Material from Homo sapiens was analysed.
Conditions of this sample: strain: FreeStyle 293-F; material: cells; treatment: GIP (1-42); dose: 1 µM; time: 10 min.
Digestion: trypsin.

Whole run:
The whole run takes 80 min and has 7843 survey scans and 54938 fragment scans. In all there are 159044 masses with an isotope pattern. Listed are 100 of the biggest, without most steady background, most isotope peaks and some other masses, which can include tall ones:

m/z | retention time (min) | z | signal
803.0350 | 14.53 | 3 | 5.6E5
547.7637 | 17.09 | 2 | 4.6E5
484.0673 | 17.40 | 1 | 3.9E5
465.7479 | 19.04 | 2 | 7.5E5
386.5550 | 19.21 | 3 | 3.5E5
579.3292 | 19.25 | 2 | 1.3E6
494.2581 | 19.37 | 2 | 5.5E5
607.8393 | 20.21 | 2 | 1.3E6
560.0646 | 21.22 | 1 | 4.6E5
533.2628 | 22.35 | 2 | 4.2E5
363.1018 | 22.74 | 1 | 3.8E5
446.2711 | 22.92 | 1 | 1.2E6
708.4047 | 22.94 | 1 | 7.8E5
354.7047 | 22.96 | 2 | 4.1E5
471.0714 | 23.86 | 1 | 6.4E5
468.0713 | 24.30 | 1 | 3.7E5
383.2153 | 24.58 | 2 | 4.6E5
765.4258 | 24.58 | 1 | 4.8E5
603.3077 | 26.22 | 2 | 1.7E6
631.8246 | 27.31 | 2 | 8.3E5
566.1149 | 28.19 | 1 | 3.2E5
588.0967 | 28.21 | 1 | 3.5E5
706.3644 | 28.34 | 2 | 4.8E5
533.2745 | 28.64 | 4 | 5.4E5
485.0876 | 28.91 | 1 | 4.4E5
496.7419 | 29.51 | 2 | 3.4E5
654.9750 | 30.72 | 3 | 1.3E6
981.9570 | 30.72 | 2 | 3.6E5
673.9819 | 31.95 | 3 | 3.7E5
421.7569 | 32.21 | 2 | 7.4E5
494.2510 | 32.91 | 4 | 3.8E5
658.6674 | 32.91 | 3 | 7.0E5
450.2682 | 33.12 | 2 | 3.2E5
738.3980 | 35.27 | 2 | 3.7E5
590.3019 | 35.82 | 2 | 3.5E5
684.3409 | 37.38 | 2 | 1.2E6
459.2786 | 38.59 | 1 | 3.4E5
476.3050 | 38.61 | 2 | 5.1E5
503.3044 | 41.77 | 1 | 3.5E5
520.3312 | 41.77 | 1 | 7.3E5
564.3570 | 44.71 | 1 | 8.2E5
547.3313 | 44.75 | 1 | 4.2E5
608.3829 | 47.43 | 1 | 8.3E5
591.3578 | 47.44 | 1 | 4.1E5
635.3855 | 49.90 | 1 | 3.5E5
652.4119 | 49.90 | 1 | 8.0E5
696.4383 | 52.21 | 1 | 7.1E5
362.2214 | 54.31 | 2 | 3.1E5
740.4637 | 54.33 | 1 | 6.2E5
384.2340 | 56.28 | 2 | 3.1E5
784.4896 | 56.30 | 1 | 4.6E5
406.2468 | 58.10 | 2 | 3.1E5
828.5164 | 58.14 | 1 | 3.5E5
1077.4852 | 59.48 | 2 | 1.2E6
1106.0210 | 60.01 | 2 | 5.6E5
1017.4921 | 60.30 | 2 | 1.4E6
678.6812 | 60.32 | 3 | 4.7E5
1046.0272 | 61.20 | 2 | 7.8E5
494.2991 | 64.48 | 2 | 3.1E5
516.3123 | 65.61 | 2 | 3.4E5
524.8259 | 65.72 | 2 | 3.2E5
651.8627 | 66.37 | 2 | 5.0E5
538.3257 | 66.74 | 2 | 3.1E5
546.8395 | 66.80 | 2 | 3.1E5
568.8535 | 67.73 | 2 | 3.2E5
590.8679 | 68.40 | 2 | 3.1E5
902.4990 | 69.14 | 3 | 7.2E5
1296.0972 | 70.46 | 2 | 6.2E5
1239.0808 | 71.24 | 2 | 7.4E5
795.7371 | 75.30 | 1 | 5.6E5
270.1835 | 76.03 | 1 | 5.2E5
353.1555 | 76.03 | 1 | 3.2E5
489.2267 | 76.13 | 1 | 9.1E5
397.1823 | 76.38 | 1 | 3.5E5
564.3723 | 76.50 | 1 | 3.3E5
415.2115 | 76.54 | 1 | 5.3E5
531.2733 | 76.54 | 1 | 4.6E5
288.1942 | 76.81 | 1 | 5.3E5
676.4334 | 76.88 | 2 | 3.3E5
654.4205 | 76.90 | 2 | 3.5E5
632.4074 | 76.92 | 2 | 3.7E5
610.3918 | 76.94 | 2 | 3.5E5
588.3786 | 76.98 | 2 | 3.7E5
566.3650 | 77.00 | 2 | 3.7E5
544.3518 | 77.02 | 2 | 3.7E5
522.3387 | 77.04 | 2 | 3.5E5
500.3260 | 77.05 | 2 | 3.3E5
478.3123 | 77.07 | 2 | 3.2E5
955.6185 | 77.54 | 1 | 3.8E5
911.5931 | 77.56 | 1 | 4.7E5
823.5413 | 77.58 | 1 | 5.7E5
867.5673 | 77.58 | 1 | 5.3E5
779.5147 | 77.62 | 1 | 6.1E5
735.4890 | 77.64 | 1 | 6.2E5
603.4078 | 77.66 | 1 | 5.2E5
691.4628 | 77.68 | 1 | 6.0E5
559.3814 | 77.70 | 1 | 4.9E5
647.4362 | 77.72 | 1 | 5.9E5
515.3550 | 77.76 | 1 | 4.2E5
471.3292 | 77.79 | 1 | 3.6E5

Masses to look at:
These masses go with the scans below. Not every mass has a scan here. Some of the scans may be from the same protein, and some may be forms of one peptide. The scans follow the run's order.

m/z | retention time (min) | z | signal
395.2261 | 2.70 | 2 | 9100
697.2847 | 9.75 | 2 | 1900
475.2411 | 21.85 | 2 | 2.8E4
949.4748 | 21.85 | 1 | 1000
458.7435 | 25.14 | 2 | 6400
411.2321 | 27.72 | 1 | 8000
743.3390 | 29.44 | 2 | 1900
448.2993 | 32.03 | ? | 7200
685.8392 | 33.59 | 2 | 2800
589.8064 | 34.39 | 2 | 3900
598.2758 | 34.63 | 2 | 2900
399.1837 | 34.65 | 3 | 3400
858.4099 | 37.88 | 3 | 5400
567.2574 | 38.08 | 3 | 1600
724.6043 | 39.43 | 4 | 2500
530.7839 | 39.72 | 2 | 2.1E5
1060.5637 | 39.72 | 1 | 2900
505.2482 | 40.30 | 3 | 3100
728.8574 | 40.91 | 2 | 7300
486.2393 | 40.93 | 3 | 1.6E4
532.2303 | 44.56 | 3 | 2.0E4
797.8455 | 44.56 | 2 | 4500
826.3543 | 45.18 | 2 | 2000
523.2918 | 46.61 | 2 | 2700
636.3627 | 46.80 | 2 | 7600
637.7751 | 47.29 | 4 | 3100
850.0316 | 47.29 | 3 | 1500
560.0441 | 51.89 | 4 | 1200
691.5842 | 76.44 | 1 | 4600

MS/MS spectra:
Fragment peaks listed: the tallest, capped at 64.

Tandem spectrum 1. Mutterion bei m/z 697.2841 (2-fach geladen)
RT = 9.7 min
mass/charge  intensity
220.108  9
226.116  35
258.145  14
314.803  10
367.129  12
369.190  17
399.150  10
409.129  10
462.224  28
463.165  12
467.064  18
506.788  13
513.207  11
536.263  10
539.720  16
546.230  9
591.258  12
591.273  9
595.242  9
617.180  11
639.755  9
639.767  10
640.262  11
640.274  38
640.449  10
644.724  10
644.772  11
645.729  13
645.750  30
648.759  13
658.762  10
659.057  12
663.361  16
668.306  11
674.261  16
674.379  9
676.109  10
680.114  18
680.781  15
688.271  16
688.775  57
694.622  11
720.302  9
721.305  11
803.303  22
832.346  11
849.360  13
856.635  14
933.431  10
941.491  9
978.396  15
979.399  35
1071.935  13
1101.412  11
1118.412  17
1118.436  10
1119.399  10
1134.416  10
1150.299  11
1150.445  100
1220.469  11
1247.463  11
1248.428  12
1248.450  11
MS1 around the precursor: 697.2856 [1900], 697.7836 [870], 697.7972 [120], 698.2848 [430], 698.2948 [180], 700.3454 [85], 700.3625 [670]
Plausible peptides:
  DKGDEEEEGEEK	0.99
Protein: Calnexin (CANX, P27824)
Annotation: b2-H2O = 226.116 | y2-H2O = 258.145 | b4-NH3 = 399.150 | y4 = 462.224 | y5 = 591.258 | y11 2+ = 639.767 | b6 = 674.261 | parent-H2O 2+ = 688.271 | parent-NH3 2+ = 688.775 | y6 = 720.302 | b7 = 803.303 | y7 = 849.360 | y8 = 978.396 | b10 = 1118.412 | y10 = 1150.445 | b11 = 1247.463

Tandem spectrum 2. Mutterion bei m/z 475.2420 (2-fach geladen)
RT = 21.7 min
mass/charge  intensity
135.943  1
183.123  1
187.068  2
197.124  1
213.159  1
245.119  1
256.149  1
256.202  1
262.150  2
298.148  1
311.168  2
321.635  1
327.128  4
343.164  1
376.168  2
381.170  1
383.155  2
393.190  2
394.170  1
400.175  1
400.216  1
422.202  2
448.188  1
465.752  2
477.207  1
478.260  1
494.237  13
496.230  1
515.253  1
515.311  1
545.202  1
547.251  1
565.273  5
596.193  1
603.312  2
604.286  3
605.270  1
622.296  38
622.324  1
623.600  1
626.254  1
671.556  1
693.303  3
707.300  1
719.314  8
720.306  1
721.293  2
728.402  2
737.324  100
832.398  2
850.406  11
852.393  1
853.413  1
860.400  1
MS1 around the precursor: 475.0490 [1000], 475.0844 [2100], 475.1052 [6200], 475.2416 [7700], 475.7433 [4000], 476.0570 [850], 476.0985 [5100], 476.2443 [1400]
Plausible peptides:
  VIDGATMSR	0.99
Protein: Lipoamide acyltransferase component of branched-chain alpha-keto acid dehydrogenase complex, mitochondrial (DBT, P11182)
Annotation: b2 = 213.159 | y2 = 262.150 | y3-NH3 = 376.168 | y3 = 393.190 | y4-NH3 = 477.207 | y4 = 494.237 | y5 = 565.273 | y6-H2O = 604.286 | y6-NH3 = 605.270 | y6 = 622.296 | y7-H2O = 719.314 | y7 = 737.324 | y8-H2O = 832.398 | y8 = 850.406

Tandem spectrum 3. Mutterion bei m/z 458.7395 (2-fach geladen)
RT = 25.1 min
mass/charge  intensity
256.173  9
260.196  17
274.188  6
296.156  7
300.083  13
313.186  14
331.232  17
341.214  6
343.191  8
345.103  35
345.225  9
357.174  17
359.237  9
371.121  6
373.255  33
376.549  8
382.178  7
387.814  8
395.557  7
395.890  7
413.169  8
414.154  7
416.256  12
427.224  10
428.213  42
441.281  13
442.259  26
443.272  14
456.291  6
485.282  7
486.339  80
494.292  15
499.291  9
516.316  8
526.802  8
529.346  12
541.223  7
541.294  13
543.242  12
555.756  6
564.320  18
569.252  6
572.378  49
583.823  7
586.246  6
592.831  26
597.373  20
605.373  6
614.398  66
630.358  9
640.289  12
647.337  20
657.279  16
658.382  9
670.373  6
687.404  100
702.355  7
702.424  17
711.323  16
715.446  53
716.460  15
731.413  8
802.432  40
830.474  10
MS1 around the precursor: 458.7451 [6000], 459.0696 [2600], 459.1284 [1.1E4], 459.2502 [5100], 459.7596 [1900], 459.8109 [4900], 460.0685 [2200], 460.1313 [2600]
Plausible peptides:
  (+57.02)-GDDLQAIK	0.90
Protein: Heterogeneous nuclear ribonucleoproteins C1/C2 (HNRNPC, P07910) (or a close relative)
Annotation: y2 = 260.196 | LQA internal = 313.186 | y3 = 331.232 | b3 = 345.103 | DLQ internal = 357.174 | DLQA internal = 428.213 | y4-H2O = 441.281 | y4-NH3 = 442.259 | y5 = 572.378 | b5 = 586.246 | b6 = 657.279 | y6-NH3 = 670.373 | y6 = 687.404 | y7 = 802.432

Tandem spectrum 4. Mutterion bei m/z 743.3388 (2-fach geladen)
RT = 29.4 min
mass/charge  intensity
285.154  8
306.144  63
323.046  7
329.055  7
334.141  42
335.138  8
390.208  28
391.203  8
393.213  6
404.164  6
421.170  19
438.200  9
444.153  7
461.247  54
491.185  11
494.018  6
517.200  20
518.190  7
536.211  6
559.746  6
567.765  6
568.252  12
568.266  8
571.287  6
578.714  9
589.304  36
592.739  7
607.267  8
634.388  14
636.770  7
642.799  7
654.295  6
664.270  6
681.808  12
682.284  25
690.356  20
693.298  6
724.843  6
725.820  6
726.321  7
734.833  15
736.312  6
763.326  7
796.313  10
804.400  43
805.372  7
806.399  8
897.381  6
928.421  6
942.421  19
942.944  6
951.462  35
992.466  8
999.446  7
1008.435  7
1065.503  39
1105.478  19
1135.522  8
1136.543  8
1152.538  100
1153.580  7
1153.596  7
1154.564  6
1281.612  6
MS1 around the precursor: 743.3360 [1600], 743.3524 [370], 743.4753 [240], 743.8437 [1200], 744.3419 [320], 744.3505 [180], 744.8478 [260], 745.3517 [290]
Plausible peptides:
  (+57.02)-FESNFNTQATNR	0.75
  another sequence or form	0.25
Protein: Lysozyme C (LYZ, P00698, Gallus gallus), a common contaminant, if the peptide is right
Annotation: a2 = 306.144 | b2 = 334.141 | y3 = 390.208 | b3 = 421.170 | y4 = 461.247 | b4-H2O = 517.200 | b4-NH3 = 518.190 | y10-H2O 2+ = 567.765 | y10-NH3 2+ = 568.266 | y5-H2O = 571.287 | y5 = 589.304 | b5-H2O = 664.270 | b5 = 682.284 | y6 = 690.356 | parent-NH3 2+ = 734.833 | b6 = 796.313 | y7 = 804.400 | b7 = 897.381 | y8 = 951.462 | y9 = 1065.503 | y10-NH3 = 1135.522 | y10 = 1152.538

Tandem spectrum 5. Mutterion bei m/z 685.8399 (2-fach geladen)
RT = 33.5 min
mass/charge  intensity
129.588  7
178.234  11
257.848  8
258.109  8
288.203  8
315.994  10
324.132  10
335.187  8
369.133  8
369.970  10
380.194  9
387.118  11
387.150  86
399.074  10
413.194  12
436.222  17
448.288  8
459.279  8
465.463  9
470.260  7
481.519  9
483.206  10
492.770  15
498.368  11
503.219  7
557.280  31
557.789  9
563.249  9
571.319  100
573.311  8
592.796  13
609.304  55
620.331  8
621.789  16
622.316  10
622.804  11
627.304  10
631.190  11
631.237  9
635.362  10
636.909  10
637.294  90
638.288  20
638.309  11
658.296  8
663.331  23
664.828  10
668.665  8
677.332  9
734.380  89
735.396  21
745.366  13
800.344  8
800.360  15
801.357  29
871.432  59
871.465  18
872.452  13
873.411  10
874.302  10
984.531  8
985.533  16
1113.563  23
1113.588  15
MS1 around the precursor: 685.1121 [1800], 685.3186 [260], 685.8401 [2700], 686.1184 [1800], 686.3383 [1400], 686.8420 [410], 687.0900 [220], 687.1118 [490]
Plausible peptides:
  (+57.02)-AEELHYPLGER	0.65
  AE(+57.02)ELHYPLGER	0.05
  another sequence or form	0.30
The doubt is over which residue is modified.
Protein: Reticulocalbin-2 (RCN2, Q14257), if the peptide is right
Annotation (first sequence): b2 = 258.109 | ELH internal = 380.194 | b3 = 387.150 | y7 2+ = 436.222 | y8 2+ = 492.770 | y9 2+ = 557.280 | y5 = 571.319 | b5 = 637.294 | parent-NH3 2+ = 677.332 | y6 = 734.380 | b6 = 800.360 | y7 = 871.432 | y8 = 984.531 | y9 = 1113.563

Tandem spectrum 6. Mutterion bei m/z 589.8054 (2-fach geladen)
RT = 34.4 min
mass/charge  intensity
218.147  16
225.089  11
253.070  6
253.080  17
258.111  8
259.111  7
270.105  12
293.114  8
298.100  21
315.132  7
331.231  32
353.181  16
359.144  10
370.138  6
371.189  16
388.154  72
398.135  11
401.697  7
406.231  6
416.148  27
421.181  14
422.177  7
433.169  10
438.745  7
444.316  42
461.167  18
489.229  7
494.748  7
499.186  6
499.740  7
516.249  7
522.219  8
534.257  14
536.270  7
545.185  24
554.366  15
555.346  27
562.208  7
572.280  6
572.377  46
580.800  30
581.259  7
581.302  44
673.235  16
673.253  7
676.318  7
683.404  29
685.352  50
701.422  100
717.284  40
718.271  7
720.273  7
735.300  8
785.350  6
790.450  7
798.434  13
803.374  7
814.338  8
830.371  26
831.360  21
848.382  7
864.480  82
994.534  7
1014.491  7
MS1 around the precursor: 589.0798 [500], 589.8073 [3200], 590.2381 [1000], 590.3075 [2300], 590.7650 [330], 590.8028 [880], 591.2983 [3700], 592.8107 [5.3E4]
Plausible peptides:
  (+57.02)-QEYEQLIAK	0.65
  QE(+57.02)YEQLIAK	0.10
  another sequence or form	0.25
The doubt is over which residue is modified.
Protein: Keratin, type I cytoskeletal 9 (KRT9, P35527) (or a close relative), a common contaminant, if the peptide is right
Annotation (first sequence): y2 = 218.147 | EY internal = 293.114 | b2-NH3 = 298.100 | b2 = 315.132 | y3 = 331.231 | y4 = 444.316 | b3-NH3 = 461.167 | YEQL internal = 534.257 | y5-NH3 = 555.346 | y5 = 572.377 | parent-H2O 2+ = 580.800 | parent-NH3 2+ = 581.302 | y6-H2O = 683.404 | y6 = 701.422 | b5-H2O = 717.284 | b5-NH3 = 718.271 | b5 = 735.300 | b6-H2O = 830.371 | b6-NH3 = 831.360 | b6 = 848.382 | y7 = 864.480 | b8-H2O = 1014.491

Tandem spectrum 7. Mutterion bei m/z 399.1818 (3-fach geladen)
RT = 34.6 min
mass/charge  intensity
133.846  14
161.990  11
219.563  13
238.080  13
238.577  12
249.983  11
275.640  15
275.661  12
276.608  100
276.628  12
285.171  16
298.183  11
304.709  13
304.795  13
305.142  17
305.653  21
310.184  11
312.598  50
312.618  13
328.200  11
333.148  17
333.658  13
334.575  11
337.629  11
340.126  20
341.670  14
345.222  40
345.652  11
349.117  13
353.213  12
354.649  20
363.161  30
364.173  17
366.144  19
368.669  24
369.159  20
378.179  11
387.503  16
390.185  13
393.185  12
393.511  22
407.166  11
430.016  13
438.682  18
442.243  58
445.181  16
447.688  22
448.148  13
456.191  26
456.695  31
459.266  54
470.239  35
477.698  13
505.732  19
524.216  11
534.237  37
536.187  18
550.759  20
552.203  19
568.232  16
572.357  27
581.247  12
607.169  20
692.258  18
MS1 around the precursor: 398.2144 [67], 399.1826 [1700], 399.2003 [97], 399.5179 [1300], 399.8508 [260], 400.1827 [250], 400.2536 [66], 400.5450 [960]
Plausible peptides:
  QGVDADINGLR and a calcium ion in place of two protons (+37.947 Da), position not fixed by the fragments	0.90
Protein: Keratin, type I cytoskeletal 9 (KRT9, P35527) (or a close relative), a common contaminant
Annotation: y3-NH3 = 328.200 | y3 = 345.222 | y6-NH3 2+ = 354.649 | y6 2+ = 363.161 | parent-H2O 3+ = 393.185 | parent-NH3 3+ = 393.511 | y4-NH3 = 442.243 | y8-NH3 2+ = 447.688 | y8 2+ = 456.191 | y4 = 459.266 | y9 2+ = 505.732 | y10 2+ = 534.237 | y5 = 572.357 | b6-NH3 = 607.169

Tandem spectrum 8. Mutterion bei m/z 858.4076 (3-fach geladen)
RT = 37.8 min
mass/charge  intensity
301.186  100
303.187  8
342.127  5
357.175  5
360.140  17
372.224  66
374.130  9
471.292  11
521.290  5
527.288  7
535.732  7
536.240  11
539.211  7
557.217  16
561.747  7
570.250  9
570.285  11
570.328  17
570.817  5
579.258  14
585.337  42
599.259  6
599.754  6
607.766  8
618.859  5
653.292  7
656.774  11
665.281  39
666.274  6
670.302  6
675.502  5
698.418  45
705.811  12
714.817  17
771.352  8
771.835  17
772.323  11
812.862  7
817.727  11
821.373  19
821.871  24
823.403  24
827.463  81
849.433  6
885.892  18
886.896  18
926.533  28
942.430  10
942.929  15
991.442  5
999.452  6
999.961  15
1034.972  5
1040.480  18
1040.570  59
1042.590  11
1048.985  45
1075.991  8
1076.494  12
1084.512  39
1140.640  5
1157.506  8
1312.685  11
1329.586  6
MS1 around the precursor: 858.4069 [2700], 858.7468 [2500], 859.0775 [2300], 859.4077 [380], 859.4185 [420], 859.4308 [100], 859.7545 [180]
Plausible peptides:
  (+57.02)-EEMSQLTGQNSGDVNVEINVAPGK	0.15
  EEM(+57.02)SQLTGQNSGDVNVEINVAPGK	0.10
  another sequence or form	0.75
The doubt is over which residue is modified.
Protein: Keratin, type I cytoskeletal 9 (KRT9, P35527) (or a close relative), a common contaminant, if the peptide is right
Annotation (first sequence): y3 = 301.186 | EIN internal = 357.175 | y4 = 372.224 | NSGD internal = 374.130 | y5 = 471.292 | y11 2+ = 570.328 | y6 = 585.337 | y7 = 698.418 | y8 = 827.463 | y17 2+ = 849.433 | y9 = 926.533 | y10 = 1040.570 | b10-H2O = 1157.506

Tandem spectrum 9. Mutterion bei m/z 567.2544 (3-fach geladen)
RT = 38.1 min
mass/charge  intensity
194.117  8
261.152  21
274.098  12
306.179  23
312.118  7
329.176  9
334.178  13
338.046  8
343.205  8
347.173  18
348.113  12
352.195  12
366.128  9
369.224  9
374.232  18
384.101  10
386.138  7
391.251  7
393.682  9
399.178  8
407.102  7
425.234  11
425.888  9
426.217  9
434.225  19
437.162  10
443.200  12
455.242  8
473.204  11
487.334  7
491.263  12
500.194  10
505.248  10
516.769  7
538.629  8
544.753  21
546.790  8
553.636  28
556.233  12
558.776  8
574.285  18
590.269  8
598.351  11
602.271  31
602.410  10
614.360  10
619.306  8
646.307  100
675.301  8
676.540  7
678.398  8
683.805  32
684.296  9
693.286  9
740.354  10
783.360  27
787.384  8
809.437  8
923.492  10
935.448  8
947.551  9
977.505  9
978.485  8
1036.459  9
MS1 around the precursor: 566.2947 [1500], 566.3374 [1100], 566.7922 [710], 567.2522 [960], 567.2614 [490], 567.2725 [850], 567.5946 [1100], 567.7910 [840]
Plausible peptides:
  (+57.02)-YIYDSAFHPDTGEK	0.80
  another sequence or form	0.20
Protein: Sideroflexin-1 (SFXN1, Q9H9B4), if the peptide is right
Annotation: a2 = 306.179 | b2 = 334.178 | y4 = 434.225 | y10 2+ = 544.753 | y11 2+ = 602.271 | y6 = 646.307 | b11-H2O 2+ = 675.301 | y12 2+ = 683.805 | b11 2+ = 684.296 | y13 2+ = 740.354 | y7 = 783.360 | b8-H2O = 1036.459

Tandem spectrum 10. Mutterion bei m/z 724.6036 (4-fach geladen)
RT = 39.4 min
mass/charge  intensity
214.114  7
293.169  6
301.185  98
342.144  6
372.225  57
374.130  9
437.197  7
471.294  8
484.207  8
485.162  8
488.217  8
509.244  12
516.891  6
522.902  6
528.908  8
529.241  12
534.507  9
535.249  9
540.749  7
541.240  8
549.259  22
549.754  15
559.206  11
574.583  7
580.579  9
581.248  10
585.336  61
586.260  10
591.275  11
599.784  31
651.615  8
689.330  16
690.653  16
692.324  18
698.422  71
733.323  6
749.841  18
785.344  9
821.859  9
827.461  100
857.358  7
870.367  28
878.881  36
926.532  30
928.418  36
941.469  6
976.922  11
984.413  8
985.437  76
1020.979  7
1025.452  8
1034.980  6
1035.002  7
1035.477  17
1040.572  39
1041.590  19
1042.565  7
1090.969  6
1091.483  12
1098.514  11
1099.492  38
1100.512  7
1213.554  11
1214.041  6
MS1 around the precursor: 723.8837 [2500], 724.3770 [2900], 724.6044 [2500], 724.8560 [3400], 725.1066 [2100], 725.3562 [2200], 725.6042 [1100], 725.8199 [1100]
Plausible peptides:
  NHKEEMSQLTGQNSGDVNVEINVAPGK	0.99
Protein: Keratin, type I cytoskeletal 9 (KRT9, P35527) (or a close relative), a common contaminant
Annotation: y6 2+ = 293.169 | y3 = 301.185 | y4 = 372.225 | NSGD internal = 374.130 | y5 = 471.294 | b8-NH3 2+ = 484.207 | b4 = 509.244 | b14 3+ = 528.908 | b14 3+ isotope = 529.241 | b9-NH3 2+ = 540.749 | b9 2+ = 549.259 | y6 = 585.336 | b16 3+ = 586.260 | b10-NH3 2+ = 591.275 | b10 2+ = 599.784 | b12 2+ = 692.324 | y7 = 698.422 | b20 3+ = 733.323 | y8 = 827.461 | b16-NH3 2+ = 870.367 | b16 2+ = 878.881 | y9 = 926.532 | b17 2+ = 928.418 | b18-NH3 2+ = 976.922 | b8 = 984.413 | b18 2+ = 985.437 | b19 2+ = 1034.980 | y10 = 1040.572 | b20-NH3 2+ = 1090.969 | b20 2+ = 1099.492

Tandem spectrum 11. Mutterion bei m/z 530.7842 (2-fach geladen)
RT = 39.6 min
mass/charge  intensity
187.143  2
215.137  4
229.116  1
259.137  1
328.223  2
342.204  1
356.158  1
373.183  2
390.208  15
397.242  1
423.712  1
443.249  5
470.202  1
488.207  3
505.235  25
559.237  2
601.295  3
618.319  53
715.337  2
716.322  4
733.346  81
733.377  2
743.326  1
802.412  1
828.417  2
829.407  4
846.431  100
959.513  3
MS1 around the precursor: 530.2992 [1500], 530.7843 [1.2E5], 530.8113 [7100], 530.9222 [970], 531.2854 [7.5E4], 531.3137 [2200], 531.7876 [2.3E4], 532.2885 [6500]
Plausible peptides:
  TLLDIDNTR	0.99
Protein: Keratin, type I cytoskeletal 9 (KRT9, P35527) (or a close relative), a common contaminant
Annotation: a2 = 187.143 | b2 = 215.137 | LD internal = 229.116 | y2-NH3 = 259.137 | b3 = 328.223 | LLD internal = 342.204 | y3-NH3 = 373.183 | y3 = 390.208 | b4 = 443.249 | y4-NH3 = 488.207 | y4 = 505.235 | y5-NH3 = 601.295 | y5 = 618.319 | y6-H2O = 715.337 | y6-NH3 = 716.322 | y6 = 733.346 | y7-H2O = 828.417 | y7-NH3 = 829.407 | y7 = 846.431 | y8 = 959.513

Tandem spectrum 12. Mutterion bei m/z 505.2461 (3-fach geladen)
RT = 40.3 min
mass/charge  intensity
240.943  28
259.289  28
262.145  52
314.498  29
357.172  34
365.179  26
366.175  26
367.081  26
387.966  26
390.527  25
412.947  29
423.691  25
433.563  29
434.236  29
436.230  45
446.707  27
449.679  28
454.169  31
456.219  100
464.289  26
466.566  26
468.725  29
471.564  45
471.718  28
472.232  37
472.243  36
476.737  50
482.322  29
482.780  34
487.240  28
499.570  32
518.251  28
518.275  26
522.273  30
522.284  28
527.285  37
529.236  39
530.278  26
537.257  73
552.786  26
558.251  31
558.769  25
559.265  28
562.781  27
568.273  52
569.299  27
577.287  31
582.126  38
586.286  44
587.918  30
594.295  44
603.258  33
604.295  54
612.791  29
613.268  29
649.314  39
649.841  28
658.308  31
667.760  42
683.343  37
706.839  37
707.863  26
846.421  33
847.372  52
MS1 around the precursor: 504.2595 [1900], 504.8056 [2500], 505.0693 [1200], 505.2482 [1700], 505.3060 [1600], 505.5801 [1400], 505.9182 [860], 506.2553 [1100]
Plausible peptides:
  TPELNLDQFH(+57.02)DK	0.60
  TPELNLDQFHD(+57.02)K	0.05
  another sequence or form	0.35
The doubt is over which residue is modified.
Protein: Calnexin (CANX, P27824), if the peptide is right
Annotation (first sequence): y2 = 262.145 | y5-H2O 2+ = 357.172 | y5 2+ = 366.175 | y6 2+ = 423.691 | y3 = 456.219 | y11 3+ = 471.564 | y7-NH3 2+ = 471.718 | parent-NH3 3+ = 499.570 | y8 2+ = 537.257 | y10-H2O 2+ = 649.314 | y10 2+ = 658.308 | y11 2+ = 706.839

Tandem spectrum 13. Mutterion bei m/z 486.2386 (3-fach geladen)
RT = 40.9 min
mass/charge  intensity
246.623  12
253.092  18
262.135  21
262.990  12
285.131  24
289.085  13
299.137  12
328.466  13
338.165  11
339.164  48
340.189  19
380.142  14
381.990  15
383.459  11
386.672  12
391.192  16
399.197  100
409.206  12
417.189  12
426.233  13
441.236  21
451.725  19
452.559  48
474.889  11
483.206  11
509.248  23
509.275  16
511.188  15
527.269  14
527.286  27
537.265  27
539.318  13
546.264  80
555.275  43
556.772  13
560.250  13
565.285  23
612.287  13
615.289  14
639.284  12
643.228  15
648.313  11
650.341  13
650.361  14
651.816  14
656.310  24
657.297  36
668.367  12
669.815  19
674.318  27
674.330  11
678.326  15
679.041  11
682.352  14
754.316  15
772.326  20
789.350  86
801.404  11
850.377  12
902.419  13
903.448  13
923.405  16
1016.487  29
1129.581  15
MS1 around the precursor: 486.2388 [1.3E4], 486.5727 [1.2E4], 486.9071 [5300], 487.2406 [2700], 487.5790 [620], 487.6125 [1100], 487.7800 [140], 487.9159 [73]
Plausible peptides:
  TPELNLDQFHDK	0.99
Protein: Calnexin (CANX, P27824)
Annotation: HD internal = 253.092 | y2 = 262.135 | PEL internal = 340.189 | y6-NH3 2+ = 386.672 | y3 = 399.197 | b4 = 441.236 | y7 2+ = 451.725 | y11 3+ = 452.559 | b5-H2O = 537.265 | y4 = 546.264 | b5 = 555.275 | y9-NH3 2+ = 556.772 | y9 2+ = 565.285 | b6-H2O = 650.341 | y5-H2O = 656.310 | y5-NH3 = 657.297 | b6 = 668.367 | y11-NH3 2+ = 669.815 | y5 = 674.330 | y11 2+ = 678.326 | y6-NH3 = 772.326 | y6 = 789.350 | y7 = 902.419 | y8 = 1016.487 | y9 = 1129.581

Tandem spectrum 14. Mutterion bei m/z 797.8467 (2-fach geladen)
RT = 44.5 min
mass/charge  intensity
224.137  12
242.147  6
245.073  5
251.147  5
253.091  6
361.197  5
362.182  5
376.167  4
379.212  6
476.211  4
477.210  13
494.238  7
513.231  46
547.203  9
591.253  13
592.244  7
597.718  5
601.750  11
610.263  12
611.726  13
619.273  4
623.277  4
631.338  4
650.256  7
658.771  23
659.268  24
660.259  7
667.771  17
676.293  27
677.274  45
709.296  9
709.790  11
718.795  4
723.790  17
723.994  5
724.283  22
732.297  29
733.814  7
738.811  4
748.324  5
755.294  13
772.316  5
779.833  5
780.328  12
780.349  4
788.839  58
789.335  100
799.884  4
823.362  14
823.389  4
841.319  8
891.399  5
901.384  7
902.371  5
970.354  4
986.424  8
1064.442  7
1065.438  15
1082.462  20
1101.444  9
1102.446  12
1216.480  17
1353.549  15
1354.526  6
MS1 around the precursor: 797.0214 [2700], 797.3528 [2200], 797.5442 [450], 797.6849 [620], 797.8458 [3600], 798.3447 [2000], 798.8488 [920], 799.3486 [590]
Plausible peptides:
  QLHDDYFYHDEL	0.99
Protein: Reticulocalbin-2 (RCN2, Q14257)
Annotation: b2-H2O = 224.137 | b2 = 242.147 | HD internal = 253.091 | b3-H2O = 361.197 | b3-NH3 = 362.182 | y3 = 376.167 | b3 = 379.212 | b4-NH3 = 477.210 | b4 = 494.238 | y4 = 513.231 | b5-H2O = 591.253 | b5-NH3 = 592.244 | b9-NH3 2+ = 601.750 | b9 2+ = 610.263 | b10-H2O 2+ = 658.771 | b10-NH3 2+ = 659.268 | b10 2+ = 667.771 | y5 = 676.293 | y10 2+ = 677.274 | b11-NH3 2+ = 723.790 | b11 2+ = 732.297 | y11 2+ = 733.814 | b6-NH3 = 755.294 | b6 = 772.316 | parent-H2O 2+ = 788.839 | parent-NH3 2+ = 789.335 | y6 = 823.362 | b7-H2O = 901.384 | b7-NH3 = 902.371 | y7 = 986.424 | b8-H2O = 1064.442 | b8-NH3 = 1065.438 | b8 = 1082.462 | y8 = 1101.444 | y8 isotope = 1102.446 | y9 = 1216.480 | y10 = 1353.549

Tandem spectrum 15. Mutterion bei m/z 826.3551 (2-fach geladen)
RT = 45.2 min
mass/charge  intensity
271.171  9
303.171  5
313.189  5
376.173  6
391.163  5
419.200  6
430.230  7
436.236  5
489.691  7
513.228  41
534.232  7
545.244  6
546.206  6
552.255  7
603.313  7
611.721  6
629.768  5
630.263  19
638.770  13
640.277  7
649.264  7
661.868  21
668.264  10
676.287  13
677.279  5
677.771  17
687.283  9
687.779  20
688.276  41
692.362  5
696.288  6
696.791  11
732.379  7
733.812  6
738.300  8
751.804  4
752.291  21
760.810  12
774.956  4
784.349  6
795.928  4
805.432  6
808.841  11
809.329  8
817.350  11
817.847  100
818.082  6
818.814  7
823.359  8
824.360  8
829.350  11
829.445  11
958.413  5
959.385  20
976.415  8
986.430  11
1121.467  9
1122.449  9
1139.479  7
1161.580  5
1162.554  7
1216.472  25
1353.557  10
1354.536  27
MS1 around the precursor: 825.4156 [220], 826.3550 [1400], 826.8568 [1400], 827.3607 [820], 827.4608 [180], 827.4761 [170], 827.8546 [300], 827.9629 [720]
Plausible peptides:
  (+57.02)-QLHDDYFYHDEL	0.35
  another sequence or form	0.65
Protein: Reticulocalbin-2 (RCN2, Q14257), if the peptide is right
Annotation: a2 = 271.171 | y3 = 376.173 | b3-NH3 = 419.200 | b3 = 436.236 | y4 = 513.228 | b4-NH3 = 534.232 | b9-H2O 2+ = 629.768 | b9-NH3 2+ = 630.263 | b9 2+ = 638.770 | b5-NH3 = 649.264 | y10-H2O 2+ = 668.264 | y5 = 676.287 | y10 2+ = 677.279 | b10-H2O 2+ = 687.283 | b10-NH3 2+ = 687.779 | b10 2+ = 696.288 | y11 2+ = 733.812 | b11-H2O 2+ = 751.804 | b11-NH3 2+ = 752.291 | b11 2+ = 760.810 | parent-H2O 2+ = 817.350 | parent-NH3 2+ = 817.847 | y6 = 823.359 | y6 isotope = 824.360 | b6 = 829.350 | b7-H2O = 958.413 | b7-NH3 = 959.385 | b7 = 976.415 | y7 = 986.430 | b8-H2O = 1121.467 | b8-NH3 = 1122.449 | b8 = 1139.479 | y9 = 1216.472 | y10 = 1353.557

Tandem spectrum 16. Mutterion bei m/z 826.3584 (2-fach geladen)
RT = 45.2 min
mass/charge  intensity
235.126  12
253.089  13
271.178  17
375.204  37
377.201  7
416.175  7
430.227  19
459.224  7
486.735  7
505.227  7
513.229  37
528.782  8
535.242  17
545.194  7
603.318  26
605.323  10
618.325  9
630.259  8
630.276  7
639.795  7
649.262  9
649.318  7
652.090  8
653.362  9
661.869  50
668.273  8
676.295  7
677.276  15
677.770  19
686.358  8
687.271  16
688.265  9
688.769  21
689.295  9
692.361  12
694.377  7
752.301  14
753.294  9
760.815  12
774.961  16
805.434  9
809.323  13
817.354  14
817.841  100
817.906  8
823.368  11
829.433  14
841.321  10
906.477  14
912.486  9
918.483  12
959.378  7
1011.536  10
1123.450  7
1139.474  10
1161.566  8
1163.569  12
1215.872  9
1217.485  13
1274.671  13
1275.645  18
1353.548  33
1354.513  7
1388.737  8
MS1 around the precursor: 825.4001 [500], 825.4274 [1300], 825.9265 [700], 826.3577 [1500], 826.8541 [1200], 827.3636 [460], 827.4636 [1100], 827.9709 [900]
Plausible peptides:
  (+57.02)-QLHDDYFYHDEL	0.30
  another sequence or form	0.70
Protein: Reticulocalbin-2 (RCN2, Q14257), if the peptide is right
Annotation: a2 = 271.178 | y4 = 513.229 | b9-NH3 2+ = 630.259 | b5-NH3 = 649.262 | y10-H2O 2+ = 668.273 | y5 = 676.295 | y10 2+ = 677.276 | b10-H2O 2+ = 687.271 | b11-NH3 2+ = 752.301 | b11 2+ = 760.815 | parent-H2O 2+ = 817.354 | parent-NH3 2+ = 817.841 | y6 = 823.368 | b7-NH3 = 959.378 | b8 = 1139.474 | y10 = 1353.548

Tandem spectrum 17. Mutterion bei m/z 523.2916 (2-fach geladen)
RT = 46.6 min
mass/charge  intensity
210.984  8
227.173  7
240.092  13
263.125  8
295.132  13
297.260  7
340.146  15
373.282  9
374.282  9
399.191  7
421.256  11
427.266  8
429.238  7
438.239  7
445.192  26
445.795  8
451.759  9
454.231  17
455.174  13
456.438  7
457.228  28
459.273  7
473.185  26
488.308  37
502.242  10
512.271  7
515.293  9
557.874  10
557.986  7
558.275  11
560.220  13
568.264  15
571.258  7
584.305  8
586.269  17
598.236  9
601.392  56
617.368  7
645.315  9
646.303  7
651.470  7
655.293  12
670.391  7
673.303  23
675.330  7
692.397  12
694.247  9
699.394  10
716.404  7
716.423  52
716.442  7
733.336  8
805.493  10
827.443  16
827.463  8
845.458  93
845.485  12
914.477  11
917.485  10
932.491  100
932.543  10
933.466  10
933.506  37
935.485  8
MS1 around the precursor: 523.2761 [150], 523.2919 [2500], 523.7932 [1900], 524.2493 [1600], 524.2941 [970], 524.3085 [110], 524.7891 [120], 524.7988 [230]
Plausible peptides:
  LSEDIDLLK	0.99
Protein: Centromere/kinetochore protein zw10 homolog (ZW10, O43264)
Annotation: y3 = 373.282 | b4 = 445.192 | DIDL internal = 457.228 | EDID internal = 473.185 | y4 = 488.308 | b5 = 558.275 | y5 = 601.392 | b6-H2O = 655.293 | b6 = 673.303 | y6-NH3 = 699.394 | y6 = 716.423 | y7-H2O = 827.443 | y7 = 845.458 | y8-H2O = 914.477 | y8 = 932.491

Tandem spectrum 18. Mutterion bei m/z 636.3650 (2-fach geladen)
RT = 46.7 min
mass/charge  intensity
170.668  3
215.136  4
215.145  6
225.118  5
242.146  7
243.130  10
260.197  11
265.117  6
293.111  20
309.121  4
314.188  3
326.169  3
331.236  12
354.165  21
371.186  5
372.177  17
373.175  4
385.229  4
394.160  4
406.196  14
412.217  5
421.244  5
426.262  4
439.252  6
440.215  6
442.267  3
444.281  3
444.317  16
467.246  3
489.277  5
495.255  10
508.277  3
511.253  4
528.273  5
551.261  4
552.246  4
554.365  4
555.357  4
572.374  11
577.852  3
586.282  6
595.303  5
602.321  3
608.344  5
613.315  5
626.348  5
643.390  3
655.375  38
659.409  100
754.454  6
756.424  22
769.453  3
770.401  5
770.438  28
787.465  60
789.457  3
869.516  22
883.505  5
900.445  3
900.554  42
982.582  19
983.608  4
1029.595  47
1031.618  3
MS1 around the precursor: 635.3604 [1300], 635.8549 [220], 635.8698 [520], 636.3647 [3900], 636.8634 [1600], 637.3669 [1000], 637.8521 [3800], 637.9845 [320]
Plausible peptides:
  IEEIEREIIK	0.95
Protein: Chromodomain-helicase-DNA-binding protein 3 (CHD3, Q12873)
Annotation: a2 = 215.136 | b2 = 243.130 | y2 = 260.197 | b3-H2O = 354.165 | b3 = 372.177 | y6-H2O 2+ = 385.229 | y7-NH3 2+ = 442.267 | b4-H2O = 467.246 | EIER internal = 528.273 | y6-H2O = 769.453 | b6 = 770.401 | y6-NH3 = 770.438 | y6 = 787.465 | y7 = 900.554 | y8 = 1029.595

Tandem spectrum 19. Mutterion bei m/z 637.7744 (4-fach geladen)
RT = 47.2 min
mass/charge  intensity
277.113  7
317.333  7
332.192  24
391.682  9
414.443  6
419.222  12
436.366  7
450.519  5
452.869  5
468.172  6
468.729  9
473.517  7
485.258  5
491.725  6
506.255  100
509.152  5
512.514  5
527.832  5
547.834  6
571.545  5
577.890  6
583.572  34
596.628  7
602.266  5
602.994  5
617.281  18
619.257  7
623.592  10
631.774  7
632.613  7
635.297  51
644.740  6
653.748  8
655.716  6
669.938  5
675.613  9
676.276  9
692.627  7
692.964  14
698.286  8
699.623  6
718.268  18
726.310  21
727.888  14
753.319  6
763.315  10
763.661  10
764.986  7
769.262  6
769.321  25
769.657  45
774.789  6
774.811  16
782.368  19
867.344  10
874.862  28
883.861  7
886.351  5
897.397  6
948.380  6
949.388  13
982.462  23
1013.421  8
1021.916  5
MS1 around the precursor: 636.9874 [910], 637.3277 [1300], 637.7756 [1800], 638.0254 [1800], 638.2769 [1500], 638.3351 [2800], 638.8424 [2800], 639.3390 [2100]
Plausible peptides:
  EIETYHNLLEGGQEDFESSGAGK and a calcium ion in place of two protons (+37.947 Da), position not fixed by the fragments	0.90
Protein: Keratin, type I cytoskeletal 9 (KRT9, P35527) (or a close relative), a common contaminant
Annotation: y4 = 332.192 | y8 2+ = 391.682 | y5 = 419.222 | y9 2+ = 468.172 | y6 = 506.255 | y7-H2O = 617.281 | y7 = 635.297 | y13-H2O 2+ = 644.740 | y13 2+ = 653.748 | y19 3+ = 692.627 | y19 3+ isotope = 692.964 | y14 2+ = 718.268 | y20 3+ = 726.310 | y21 3+ = 769.321 | y21 3+ isotope = 769.657 | y15 2+ = 774.811 | y8 = 782.368 | b15-H2O 2+ = 874.862 | b15 2+ = 883.861 | b16-H2O 2+ = 948.380 | b8-H2O = 982.462 | b17 2+ = 1021.916

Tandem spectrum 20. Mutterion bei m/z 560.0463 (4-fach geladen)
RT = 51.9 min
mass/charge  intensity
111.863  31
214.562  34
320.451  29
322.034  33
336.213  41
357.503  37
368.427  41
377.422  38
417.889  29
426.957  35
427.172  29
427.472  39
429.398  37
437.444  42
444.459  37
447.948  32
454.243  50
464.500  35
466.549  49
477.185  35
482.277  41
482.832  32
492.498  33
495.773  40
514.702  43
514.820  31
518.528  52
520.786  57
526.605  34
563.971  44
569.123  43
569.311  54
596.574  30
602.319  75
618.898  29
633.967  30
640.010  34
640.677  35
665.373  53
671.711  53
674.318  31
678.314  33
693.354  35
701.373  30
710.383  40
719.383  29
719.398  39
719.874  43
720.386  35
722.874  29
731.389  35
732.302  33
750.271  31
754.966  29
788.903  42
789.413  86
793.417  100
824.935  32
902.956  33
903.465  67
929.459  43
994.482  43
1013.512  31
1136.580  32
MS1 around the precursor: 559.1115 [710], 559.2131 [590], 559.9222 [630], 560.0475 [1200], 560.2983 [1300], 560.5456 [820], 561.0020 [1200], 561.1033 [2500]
Plausible peptides: no peptide assigned

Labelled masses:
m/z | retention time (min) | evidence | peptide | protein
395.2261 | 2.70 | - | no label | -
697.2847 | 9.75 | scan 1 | DKGDEEEEGEEK | CANX
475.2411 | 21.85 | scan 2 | VIDGATMSR | DBT
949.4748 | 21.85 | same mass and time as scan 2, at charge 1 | VIDGATMSR | DBT
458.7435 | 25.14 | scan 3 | (+57.02)-GDDLQAIK | HNRNPC (or a close relative)
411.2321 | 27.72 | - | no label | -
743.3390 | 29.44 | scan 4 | (+57.02)-FESNFNTQATNR (uncertain) | LYZ of Gallus gallus, a contaminant, if the peptide is right
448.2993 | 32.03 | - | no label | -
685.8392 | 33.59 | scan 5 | (+57.02)-AEELHYPLGER (uncertain) | RCN2, if the peptide is right
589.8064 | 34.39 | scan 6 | (+57.02)-QEYEQLIAK (uncertain) | KRT9 (or a close relative), a contaminant, if the peptide is right
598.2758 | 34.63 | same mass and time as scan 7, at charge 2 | QGVDADINGLR with a calcium ion in place of two protons (+37.947 Da) (unlocalised) | KRT9 (or a close relative), a contaminant
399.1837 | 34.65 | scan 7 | QGVDADINGLR, carrying a calcium ion in place of two protons (+37.947 Da) at an undetermined site | KRT9 (or a close relative), a contaminant
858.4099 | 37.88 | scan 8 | (+57.02)-EEMSQLTGQNSGDVNVEINVAPGK (only a guess) | KRT9 (or a close relative), a contaminant, if the peptide is right
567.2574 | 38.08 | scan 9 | (+57.02)-YIYDSAFHPDTGEK (uncertain) | SFXN1, if the peptide is right
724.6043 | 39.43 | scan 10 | NHKEEMSQLTGQNSGDVNVEINVAPGK | KRT9 (or a close relative), a contaminant
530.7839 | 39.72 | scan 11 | TLLDIDNTR | KRT9 (or a close relative), a contaminant
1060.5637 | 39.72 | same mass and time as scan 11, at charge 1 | TLLDIDNTR | KRT9 (or a close relative), a contaminant
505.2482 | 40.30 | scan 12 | TPELNLDQFH(+57.02)DK (uncertain) | CANX, if the peptide is right
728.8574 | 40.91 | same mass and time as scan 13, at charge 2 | TPELNLDQFHDK | CANX
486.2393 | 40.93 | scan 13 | TPELNLDQFHDK | CANX
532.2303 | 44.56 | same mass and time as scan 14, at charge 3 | QLHDDYFYHDEL | RCN2
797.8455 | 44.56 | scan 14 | QLHDDYFYHDEL | RCN2
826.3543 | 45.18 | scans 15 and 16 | (+57.02)-QLHDDYFYHDEL (only a guess) | RCN2, if the peptide is right
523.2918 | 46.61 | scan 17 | LSEDIDLLK | ZW10
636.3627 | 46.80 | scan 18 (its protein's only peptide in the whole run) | IEEIEREIIK | CHD3 (rests on one peptide)
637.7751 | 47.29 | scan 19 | EIETYHNLLEGGQEDFESSGAGK and a calcium ion in place of two protons (+37.947 Da), position not fixed by the fragments | KRT9 (or a close relative), a contaminant
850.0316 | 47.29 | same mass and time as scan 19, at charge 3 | EIETYHNLLEGGQEDFESSGAGK, carrying a calcium ion in place of two protons (+37.947 Da) at an undetermined site | KRT9 (or a close relative), a contaminant
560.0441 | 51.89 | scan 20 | no label | -
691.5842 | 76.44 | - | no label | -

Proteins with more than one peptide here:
- Scans 1 and 13: 2 peptides of Calnexin (CANX, P27824). These scans cover residues 171-182 and 536-547 of its 592 residues. Scan 12 may belong here too.
- Scans 7, 10, 11 and 19: 4 peptides of Keratin, type I cytoskeletal 9 (KRT9, P35527), a common contaminant. These scans cover residues 225-233, 251-261, 291-317 and 450-472 of its 623 residues. Scans 6 and 8 may belong here too.